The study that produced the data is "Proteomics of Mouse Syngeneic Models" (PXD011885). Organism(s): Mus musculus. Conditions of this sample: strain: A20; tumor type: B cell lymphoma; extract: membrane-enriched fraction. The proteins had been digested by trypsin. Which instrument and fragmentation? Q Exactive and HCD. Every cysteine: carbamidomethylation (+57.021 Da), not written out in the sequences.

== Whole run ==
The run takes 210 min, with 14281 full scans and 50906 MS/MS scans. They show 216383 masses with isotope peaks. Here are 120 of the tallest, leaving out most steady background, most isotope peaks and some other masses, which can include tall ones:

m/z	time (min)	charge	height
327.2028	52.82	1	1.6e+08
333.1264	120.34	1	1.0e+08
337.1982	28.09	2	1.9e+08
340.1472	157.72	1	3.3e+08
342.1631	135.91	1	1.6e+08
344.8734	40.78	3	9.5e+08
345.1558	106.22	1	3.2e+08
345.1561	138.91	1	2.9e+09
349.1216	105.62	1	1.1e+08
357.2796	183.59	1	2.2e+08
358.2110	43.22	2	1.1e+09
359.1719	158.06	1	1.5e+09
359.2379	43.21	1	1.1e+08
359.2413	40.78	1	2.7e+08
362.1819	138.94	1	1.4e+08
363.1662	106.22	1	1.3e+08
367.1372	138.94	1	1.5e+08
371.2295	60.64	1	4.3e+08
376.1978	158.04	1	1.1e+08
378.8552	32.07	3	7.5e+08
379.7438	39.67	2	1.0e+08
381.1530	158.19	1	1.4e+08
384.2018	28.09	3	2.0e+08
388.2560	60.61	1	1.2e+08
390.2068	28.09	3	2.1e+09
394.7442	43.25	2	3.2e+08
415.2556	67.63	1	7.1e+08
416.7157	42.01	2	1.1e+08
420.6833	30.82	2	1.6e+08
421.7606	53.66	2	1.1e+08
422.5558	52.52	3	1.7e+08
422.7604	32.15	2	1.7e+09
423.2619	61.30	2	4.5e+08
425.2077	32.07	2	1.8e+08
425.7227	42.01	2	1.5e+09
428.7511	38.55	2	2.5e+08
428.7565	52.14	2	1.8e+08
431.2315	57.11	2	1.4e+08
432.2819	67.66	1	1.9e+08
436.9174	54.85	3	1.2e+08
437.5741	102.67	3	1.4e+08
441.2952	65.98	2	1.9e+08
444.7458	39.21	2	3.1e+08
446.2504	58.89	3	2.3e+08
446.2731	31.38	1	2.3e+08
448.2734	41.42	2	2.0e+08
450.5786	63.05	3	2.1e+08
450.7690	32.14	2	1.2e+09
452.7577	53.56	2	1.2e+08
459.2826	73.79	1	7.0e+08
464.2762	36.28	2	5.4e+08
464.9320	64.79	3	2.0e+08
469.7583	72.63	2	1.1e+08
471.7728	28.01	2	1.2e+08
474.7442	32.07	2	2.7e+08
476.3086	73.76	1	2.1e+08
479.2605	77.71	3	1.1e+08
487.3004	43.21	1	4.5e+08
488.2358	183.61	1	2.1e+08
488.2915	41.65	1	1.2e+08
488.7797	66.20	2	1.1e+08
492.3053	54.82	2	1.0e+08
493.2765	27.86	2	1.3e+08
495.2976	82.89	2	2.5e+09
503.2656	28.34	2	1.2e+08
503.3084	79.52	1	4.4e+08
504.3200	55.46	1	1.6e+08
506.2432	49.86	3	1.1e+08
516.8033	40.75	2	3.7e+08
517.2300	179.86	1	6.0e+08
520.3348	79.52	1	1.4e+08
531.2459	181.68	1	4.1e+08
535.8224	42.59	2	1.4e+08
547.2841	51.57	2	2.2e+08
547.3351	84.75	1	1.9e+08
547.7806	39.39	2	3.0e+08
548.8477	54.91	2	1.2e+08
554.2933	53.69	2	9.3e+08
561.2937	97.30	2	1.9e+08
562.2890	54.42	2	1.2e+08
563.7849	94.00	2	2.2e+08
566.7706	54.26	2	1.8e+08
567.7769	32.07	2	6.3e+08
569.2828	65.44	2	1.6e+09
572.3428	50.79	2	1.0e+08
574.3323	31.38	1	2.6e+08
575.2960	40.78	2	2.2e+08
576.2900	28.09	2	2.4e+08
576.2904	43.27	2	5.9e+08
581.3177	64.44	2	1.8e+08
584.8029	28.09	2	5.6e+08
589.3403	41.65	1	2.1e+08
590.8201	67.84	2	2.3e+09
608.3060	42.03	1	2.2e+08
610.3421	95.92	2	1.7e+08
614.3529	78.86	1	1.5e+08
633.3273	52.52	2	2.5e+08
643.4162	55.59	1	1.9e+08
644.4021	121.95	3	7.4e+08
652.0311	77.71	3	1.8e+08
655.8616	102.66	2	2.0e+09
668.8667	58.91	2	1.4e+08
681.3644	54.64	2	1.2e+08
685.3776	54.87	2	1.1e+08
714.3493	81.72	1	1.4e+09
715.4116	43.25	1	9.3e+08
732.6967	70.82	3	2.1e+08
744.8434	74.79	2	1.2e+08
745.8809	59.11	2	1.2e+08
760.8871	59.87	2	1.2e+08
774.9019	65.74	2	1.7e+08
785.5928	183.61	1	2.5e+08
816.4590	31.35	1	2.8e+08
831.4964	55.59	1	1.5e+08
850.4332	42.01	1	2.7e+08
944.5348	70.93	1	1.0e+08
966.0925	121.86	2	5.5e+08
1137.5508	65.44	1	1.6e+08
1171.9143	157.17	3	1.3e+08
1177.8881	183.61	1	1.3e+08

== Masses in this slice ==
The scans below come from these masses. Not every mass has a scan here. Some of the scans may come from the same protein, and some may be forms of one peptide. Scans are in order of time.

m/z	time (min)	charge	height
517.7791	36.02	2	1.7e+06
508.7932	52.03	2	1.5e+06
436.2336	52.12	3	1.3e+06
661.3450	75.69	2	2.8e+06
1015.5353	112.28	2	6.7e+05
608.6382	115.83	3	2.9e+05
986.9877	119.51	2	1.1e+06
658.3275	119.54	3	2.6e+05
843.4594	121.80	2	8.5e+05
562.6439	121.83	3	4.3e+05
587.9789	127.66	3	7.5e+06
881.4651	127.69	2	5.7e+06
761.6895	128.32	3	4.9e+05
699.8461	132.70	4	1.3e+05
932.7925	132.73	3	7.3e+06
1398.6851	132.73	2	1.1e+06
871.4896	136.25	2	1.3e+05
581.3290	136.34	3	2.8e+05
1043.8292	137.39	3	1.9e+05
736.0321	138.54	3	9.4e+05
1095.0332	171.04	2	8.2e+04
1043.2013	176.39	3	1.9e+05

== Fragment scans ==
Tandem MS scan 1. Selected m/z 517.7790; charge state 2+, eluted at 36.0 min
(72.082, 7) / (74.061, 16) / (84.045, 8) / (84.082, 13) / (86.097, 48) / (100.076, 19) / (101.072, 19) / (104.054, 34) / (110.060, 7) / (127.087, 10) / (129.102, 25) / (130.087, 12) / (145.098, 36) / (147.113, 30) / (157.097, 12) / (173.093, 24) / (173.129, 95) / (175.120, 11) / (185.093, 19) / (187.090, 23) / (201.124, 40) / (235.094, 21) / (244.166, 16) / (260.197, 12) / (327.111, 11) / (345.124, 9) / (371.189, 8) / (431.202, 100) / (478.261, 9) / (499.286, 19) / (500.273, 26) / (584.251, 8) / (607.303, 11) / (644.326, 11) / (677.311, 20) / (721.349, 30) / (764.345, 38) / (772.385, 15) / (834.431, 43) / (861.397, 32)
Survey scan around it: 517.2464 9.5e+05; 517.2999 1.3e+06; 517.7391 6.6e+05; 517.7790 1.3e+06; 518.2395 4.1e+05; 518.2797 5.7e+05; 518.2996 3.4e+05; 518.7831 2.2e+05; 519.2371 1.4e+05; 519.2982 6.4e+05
Sequence: TVINETTTR
Confidence: very strong
Protein: Structural maintenance of chromosomes protein 4 (Smc4, Q8CG47)
Identified fragments: immonium V 72.082, a1 74.061, immonium E-18 84.045, immonium L/I 86.097, a2 173.129, y1 175.120, b2 201.124, y4 478.261, y5 607.303, y6 721.349, y7 834.431

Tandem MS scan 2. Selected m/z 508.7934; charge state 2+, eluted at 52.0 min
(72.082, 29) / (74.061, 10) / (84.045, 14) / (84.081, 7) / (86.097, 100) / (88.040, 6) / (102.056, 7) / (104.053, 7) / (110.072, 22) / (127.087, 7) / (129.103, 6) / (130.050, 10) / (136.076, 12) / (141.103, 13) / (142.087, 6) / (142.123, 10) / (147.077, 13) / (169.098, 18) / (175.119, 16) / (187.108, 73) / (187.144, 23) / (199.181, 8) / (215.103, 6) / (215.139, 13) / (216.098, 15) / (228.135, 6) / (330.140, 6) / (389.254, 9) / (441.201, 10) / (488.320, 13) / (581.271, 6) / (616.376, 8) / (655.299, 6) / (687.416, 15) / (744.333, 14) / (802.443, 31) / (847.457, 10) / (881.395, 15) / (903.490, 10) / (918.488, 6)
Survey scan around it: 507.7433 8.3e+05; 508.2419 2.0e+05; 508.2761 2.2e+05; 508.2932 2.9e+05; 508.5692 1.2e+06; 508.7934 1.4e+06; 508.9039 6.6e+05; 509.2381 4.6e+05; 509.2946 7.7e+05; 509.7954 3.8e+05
Sequence: LTDAQVLTR
Confidence: very strong
Protein: Replication factor C subunit 2 (Rfc2, Q9WUK4)
Identified fragments: immonium V 72.082, immonium T 74.061, immonium Q-17 84.045, immonium L/I 86.097, immonium D 88.040, y1 175.119, a2 187.144, b2 215.139, internal QV 228.135, y3 389.254, y4 488.320, y5 616.376, y6 687.416, y7 802.443, y8 903.490

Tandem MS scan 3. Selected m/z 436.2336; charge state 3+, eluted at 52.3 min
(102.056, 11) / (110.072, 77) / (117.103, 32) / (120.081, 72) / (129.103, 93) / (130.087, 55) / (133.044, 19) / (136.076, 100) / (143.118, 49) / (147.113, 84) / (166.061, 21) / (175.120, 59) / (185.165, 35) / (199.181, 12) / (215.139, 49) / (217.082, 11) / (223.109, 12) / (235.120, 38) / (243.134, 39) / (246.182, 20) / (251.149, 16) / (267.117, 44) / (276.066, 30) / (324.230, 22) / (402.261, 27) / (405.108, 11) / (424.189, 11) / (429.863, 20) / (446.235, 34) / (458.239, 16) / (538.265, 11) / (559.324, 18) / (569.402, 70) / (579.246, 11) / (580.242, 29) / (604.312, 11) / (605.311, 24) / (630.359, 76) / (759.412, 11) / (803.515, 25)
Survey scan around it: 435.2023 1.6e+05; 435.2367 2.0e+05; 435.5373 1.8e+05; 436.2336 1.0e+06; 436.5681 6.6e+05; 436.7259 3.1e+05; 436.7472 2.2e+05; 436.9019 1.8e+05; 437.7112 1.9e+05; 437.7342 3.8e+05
Sequence: VCDEPHPLLVK
Confidence: very strong
Protein: Replication factor C subunit 2 (Rfc2, Q9WUK4)
Identified fragments: immonium E 102.056, immonium H 110.072, y1-18 129.103, y1-17 130.087, immonium C(cam) 133.044, y1 147.113, y2 246.182, internal PLL 324.230, y7^2 402.261, internal CDE 405.108, y5 569.402, y10^2 604.312, y7 803.515

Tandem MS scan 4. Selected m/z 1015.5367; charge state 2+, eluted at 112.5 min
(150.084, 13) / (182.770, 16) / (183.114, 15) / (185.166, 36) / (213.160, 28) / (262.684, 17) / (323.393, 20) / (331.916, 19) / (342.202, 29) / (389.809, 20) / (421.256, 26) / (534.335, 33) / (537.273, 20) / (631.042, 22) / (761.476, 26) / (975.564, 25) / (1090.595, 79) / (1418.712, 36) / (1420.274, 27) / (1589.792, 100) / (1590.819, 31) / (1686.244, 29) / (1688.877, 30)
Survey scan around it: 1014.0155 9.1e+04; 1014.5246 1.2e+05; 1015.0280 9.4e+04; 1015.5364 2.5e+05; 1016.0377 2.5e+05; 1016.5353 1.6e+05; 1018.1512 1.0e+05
Sequence: VIEVGNNDVDDVNIIVFR
Confidence: very strong
Protein: BOS complex subunit NOMO1 (Nomo1, Q6GQT9)
Identified fragments: a2 185.166, b2 213.160, b3 342.202, y3 421.256, y4 534.335, y6 761.476, y8 975.564, y9 1090.595, y12 1418.712, y14 1589.792, y15 1688.877

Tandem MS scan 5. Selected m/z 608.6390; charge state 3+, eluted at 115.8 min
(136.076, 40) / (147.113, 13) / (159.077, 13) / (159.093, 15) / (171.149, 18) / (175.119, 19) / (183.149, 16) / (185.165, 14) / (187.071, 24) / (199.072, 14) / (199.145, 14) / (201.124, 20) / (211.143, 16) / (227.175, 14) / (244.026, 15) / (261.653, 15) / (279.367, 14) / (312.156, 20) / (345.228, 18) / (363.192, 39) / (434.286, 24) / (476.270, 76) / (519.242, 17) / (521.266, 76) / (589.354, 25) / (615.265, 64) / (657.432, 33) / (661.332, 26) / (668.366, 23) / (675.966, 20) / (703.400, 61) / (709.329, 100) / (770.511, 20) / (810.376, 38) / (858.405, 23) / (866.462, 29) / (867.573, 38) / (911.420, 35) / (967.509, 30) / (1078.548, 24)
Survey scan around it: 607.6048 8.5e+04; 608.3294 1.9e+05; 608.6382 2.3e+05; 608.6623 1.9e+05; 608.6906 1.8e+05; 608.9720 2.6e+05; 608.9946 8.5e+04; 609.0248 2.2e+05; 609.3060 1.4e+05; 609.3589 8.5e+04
Sequence: EDIDAAIETYNLLSEK
Confidence: very strong
Protein: Ribonucleoside-diphosphate reductase large subunit (Rrm1, P07742)
Identified fragments: immonium Y 136.076, y1 147.113, y3 363.192, y4 476.270, y5 589.354, b6 615.265, y6 703.400, y7 866.462, y8 967.509, y9-18 1078.548

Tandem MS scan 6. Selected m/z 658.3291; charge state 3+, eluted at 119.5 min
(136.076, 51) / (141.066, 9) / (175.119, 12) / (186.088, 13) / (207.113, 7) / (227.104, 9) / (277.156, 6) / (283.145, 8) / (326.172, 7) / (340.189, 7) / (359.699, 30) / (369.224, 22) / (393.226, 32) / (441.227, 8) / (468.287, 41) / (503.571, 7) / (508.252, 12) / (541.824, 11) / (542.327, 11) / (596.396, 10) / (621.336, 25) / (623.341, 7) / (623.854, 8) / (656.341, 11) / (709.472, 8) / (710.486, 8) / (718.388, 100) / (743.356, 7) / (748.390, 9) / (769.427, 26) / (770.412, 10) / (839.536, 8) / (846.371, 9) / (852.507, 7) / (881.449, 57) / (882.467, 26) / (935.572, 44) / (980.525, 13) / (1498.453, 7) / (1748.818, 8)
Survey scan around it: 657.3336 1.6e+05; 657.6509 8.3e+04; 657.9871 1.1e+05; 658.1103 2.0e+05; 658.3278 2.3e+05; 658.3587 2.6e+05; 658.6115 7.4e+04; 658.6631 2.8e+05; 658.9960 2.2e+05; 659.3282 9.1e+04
Sequence: GGAAGATSLCFVYPLDFAR
Confidence: very strong
Protein: ADP/ATP translocase 2 (Slc25a5, P51881) (or a close relative)
Identified fragments: immonium Y 136.076, y1 175.119, b3 186.088, internal PLD 326.172, y6^2 359.699, y3 393.226, y7^2 441.227, y4 508.252, y5 621.336, y6 718.388, b10 846.371, y7 881.449, y8 980.525

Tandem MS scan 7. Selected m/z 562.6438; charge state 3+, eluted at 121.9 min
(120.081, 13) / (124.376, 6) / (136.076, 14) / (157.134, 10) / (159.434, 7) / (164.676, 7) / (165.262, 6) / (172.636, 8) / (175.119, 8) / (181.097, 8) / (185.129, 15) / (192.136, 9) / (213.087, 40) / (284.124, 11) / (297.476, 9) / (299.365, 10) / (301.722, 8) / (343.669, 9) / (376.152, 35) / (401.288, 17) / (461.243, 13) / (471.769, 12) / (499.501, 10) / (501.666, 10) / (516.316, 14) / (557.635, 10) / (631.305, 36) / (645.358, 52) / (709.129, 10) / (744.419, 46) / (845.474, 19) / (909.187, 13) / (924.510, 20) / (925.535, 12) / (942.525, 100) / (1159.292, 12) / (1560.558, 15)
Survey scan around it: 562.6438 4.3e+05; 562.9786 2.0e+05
Sequence: IAAPDYIPTVEDILR
Confidence: very strong
Protein: Guanine nucleotide-binding protein G(z) subunit alpha (Gnaz, O70443)
Identified fragments: immonium Y 136.076, a2 157.134, y1 175.119, b2 185.129, internal PD 213.087, internal APD 284.124, internal PDY 376.152, y3 401.288, y8^2 471.769, y4 516.316, b6 631.305, y5 645.358, y6 744.419, y7 845.474, y8-18 924.510, y8 942.525

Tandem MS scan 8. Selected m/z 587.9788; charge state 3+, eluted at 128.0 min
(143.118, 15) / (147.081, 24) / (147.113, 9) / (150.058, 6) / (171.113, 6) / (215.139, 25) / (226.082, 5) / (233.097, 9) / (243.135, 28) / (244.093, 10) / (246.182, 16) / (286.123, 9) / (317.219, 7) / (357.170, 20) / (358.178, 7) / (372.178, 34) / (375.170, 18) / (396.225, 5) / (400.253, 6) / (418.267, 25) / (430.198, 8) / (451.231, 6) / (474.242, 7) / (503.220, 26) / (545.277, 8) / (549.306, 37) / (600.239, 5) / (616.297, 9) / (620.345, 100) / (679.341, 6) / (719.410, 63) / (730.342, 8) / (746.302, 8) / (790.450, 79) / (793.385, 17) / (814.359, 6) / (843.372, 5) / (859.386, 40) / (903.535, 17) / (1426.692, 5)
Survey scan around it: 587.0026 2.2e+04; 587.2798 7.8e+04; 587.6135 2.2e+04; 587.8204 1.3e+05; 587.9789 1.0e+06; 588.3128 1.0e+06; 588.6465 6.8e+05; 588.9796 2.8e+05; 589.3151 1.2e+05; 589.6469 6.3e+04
Sequence: LEEMINELAVAMTAVK
Confidence: very strong
Protein: Transmembrane emp24 domain-containing protein 2 (Tmed2, Q9R0Q3)
Identified fragments: internal AV-28 143.118, y1 147.113, internal AV 171.113, a2 215.139, internal NE-18 226.082, internal MT 233.097, b2 243.135, internal NE 244.093, y2 246.182, y3 317.219, b3 372.178, internal AMTA 375.170, y4-18 400.253, y4 418.267, b4 503.220, y5 549.306, b5 616.297, y6 620.345, y7 719.410, b6 730.342, y8 790.450, b7 859.386, y9 903.535

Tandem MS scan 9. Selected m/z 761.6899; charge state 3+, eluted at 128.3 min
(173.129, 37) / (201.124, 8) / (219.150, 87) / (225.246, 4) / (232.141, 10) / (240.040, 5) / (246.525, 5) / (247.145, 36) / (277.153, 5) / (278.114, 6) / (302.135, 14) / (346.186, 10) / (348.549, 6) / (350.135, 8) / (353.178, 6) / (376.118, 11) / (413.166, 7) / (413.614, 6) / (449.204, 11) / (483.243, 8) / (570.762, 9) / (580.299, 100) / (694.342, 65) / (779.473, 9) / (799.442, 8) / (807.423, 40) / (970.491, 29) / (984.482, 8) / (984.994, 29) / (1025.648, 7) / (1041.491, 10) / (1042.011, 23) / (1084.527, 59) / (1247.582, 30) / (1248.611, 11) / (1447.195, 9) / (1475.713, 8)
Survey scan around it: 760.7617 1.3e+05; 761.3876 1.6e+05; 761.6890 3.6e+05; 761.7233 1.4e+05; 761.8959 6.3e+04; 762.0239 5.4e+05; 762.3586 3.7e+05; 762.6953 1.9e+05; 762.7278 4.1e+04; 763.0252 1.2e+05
Sequence: VFSDVMEDLYNYINPHNGR
Confidence: very strong
Protein: Ribonucleoside-diphosphate reductase large subunit (Rrm1, P07742)
Identified fragments: a2 219.150, y2 232.141, b2 247.145, internal LY 277.153, internal YN 278.114, internal SDV 302.135, y3 346.186, internal FSD 350.135, internal MED 376.118, b4 449.204, y4 483.243, y5 580.299, y6 694.342, y7 807.423, y8 970.491, y9 1084.527, y10 1247.582, y12 1475.713

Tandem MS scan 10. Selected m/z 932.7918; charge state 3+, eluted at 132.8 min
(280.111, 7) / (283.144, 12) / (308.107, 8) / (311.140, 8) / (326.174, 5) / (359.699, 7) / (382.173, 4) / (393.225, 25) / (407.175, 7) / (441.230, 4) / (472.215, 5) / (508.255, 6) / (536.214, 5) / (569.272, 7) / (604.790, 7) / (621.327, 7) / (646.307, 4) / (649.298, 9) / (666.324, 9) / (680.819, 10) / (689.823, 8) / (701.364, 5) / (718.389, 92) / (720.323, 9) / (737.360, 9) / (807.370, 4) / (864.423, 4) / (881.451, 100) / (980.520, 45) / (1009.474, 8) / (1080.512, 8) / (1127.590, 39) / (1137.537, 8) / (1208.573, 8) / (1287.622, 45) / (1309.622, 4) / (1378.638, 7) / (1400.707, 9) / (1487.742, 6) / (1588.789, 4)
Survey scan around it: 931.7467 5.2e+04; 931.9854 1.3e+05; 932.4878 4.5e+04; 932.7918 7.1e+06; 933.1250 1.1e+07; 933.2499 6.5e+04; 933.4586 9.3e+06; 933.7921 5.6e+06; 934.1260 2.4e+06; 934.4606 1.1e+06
Relative to scan 6, this peptide measures about 823.39 Da heavier. Shared peaks include scan 6's y3, y4, y6, y6^2, y7, y7^2 and y8. Shifted by that mass: that scan's b3 to 1009.474 (b11 here).
Sequence: YFAGNLASGGAAGATSLCFVYPLDFAR
Confidence: very strong
Protein: ADP/ATP translocase 2 (Slc25a5, P51881) (or a close relative)
Identified fragments: internal CF-28 280.111, a2 283.144, internal CF 308.107, b2 311.140, internal PLD 326.174, y6^2 359.699, b3 382.173, y3 393.225, internal CFV 407.175, y7^2 441.230, y4 508.255, b5-17 536.214, b6-17 649.298, b6 666.324, y6-17 701.364, y6 718.389, b7 737.360, b8-17 807.370, y7-17 864.423, y7 881.451, y8 980.520, b11 1009.474, b12 1080.512, y9 1127.590, b13 1137.537, b14 1208.573, y10 1287.622, b15 1309.622, b16-18 1378.638, y11 1400.707, y12 1487.742, y13 1588.789

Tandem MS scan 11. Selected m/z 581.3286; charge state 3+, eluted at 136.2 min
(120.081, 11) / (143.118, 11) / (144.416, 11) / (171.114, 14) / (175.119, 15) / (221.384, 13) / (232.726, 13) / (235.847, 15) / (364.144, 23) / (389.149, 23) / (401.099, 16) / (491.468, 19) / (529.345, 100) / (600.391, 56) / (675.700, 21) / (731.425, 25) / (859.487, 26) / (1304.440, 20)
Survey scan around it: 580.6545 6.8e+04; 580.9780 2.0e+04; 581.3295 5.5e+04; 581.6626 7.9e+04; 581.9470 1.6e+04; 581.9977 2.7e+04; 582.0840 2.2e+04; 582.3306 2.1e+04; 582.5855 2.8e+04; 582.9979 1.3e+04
Sequence: VAEGVNSLLQMAGLLAR
Confidence: strong
Protein: Replication factor C subunit 2 (Rfc2, Q9WUK4)
Identified fragments: a2 143.118, b2 171.114, y1 175.119, y5 529.345, y6 600.391, y7 731.425, y8 859.487

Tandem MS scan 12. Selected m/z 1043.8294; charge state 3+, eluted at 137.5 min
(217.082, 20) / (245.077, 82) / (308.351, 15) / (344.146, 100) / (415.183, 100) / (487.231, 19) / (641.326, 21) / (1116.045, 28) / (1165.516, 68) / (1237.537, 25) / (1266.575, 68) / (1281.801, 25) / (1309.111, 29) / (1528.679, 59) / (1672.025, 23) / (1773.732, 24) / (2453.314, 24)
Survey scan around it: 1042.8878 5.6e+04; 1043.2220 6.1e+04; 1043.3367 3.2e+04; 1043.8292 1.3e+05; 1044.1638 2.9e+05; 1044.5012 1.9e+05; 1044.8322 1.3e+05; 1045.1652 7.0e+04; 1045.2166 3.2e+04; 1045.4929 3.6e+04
Sequence: DEVAVCNLASLALNMYVTPEHTYDFEK
Confidence: weak
Protein: Ribonucleoside-diphosphate reductase large subunit (Rrm1, P07742), if the peptide is right
Identified fragments: a2 217.082, b2 245.077, b3 344.146, b4 415.183, internal VCNL 487.231, y9 1165.516, y10 1266.575

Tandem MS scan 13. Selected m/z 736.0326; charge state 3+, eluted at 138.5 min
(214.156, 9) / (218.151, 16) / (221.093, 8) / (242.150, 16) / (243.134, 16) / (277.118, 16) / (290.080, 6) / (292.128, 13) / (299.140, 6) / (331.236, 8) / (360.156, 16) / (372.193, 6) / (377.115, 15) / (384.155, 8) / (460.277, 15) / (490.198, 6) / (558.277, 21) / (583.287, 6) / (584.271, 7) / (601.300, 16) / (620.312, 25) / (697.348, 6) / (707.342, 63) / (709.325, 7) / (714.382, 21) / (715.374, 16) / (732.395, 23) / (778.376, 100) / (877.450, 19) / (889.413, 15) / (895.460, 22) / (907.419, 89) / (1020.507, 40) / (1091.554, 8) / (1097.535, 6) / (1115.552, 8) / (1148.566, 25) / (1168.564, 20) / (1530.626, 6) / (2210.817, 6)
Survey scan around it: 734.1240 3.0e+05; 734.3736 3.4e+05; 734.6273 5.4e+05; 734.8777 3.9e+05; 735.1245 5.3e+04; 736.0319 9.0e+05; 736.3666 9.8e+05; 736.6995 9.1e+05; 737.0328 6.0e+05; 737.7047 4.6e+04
Sequence: QIFETIYYGALEASCELAK
Confidence: very strong
Protein: Ribonucleoside-diphosphate reductase large subunit (Rrm1, P07742)
Identified fragments: a2 214.156, y2 218.151, internal YG 221.093, b2 242.150, internal LE 243.134, internal FE 277.118, internal CE 290.080, internal YGA 292.128, y3 331.236, b3-17 372.193, internal SCE 377.115, internal YYG 384.155, y4 460.277, internal SCEL 490.198, b5-18 601.300, y5 620.312, y6 707.342, b6-18 714.382, b6-17 715.374, b6 732.395, y7 778.376, b7-18 877.450, y8-18 889.413, b7 895.460, y8 907.419, y9 1020.507, y10 1091.554, b9-18 1097.535, b9 1115.552, y11 1148.566, b10-18 1168.564

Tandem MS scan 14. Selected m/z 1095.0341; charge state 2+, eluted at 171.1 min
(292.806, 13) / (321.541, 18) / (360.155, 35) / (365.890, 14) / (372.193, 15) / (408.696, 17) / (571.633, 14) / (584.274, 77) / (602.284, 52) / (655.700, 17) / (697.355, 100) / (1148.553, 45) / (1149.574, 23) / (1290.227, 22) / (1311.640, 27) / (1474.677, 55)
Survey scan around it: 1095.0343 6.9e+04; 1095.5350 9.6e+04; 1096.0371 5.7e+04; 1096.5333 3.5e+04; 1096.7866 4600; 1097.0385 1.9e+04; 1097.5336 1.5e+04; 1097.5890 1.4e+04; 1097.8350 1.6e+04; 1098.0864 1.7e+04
Sequence: [Gln->pyro-Glu]-QIFETIYYGALEASCELAK
Confidence: strong
Protein: Ribonucleoside-diphosphate reductase large subunit (Rrm1, P07742)
Identified fragments: b3 372.193, b5-18 584.274, b5 602.284, b6-18 697.355, y11 1148.553, y12 1311.640, y13 1474.677

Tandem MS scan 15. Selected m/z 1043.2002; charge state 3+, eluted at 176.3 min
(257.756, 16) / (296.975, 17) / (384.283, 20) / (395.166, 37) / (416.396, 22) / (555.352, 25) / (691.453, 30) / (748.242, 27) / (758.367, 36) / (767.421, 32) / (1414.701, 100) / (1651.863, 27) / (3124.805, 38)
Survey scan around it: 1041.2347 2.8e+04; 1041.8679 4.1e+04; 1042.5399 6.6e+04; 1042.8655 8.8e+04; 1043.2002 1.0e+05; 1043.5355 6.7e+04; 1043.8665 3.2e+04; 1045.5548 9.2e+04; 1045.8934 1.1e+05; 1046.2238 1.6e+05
Sequence: VAKAKGSTASHWLDLFCDHLGSN[Deamidated]LVFPR
Confidence: very weak
Other contenders: VAKAKGSTASHWLDLFCDHLGSNLVFPR with an M+1 precursor [very weak]; HQKLDQQRTATIIQELSDALTYCHEK with an M+1 precursor [very weak]
Protein: Interferon-induced very large GTPase 1 (Gvin1, Q80SU7), if the peptide is right
Identified fragments for the first candidate: b6 555.352

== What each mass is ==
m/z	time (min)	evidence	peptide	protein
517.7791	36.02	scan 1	TVINETTTR	Smc4
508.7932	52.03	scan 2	LTDAQVLTR	Rfc2
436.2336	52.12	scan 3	VCDEPHPLLVK	Rfc2
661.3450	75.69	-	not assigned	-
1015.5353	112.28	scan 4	VIEVGNNDVDDVNIIVFR	Nomo1
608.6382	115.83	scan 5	EDIDAAIETYNLLSEK	Rrm1
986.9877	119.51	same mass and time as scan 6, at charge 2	GGAAGATSLCFVYPLDFAR	Slc25a5 (or a close relative)
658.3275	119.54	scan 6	GGAAGATSLCFVYPLDFAR	Slc25a5 (or a close relative)
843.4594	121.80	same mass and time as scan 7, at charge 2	IAAPDYIPTVEDILR	Gnaz
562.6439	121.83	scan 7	IAAPDYIPTVEDILR	Gnaz
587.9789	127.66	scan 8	LEEMINELAVAMTAVK	Tmed2
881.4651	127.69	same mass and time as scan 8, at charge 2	LEEMINELAVAMTAVK	Tmed2
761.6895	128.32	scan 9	VFSDVMEDLYNYINPHNGR	Rrm1
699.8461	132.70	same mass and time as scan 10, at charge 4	YFAGNLASGGAAGATSLCFVYPLDFAR	Slc25a5 (or a close relative)
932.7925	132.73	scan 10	YFAGNLASGGAAGATSLCFVYPLDFAR	Slc25a5 (or a close relative)
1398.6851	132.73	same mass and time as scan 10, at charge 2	YFAGNLASGGAAGATSLCFVYPLDFAR	Slc25a5 (or a close relative)
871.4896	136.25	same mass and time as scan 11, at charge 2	VAEGVNSLLQMAGLLAR	Rfc2
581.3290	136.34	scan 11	VAEGVNSLLQMAGLLAR	Rfc2
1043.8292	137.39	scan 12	DEVAVCNLASLALNMYVTPEHTYDFEK (uncertain)	Rrm1, if the peptide is right
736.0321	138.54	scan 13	QIFETIYYGALEASCELAK	Rrm1
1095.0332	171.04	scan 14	[Gln->pyro-Glu]-QIFETIYYGALEASCELAK	Rrm1
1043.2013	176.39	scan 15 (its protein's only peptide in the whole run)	VAKAKGSTASHWLDLFCDHLGSN[Deamidated]LVFPR (only a guess)	Gvin1, if the peptide is right (rests on one peptide)

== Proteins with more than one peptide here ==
- Scans 2, 3 and 11: 3 peptides of Replication factor C subunit 2 (Rfc2, Q9WUK4). These scans cover residues 188-196, 249-259 and 322-338 of its 349 residues.
- Scans 5, 9, 13 and 14: 3 peptides of Ribonucleoside-diphosphate reductase large subunit (Rrm1, P07742). These scans cover residues 93-111, 181-196 and 530-548 of its 792 residues. Scan 12 may belong here too.
- Scans 6 and 10: 2 peptides of ADP/ATP translocase 2 (Slc25a5, P51881). These scans cover residues 112-138 of its 298 residues. Each could also come from a close relative.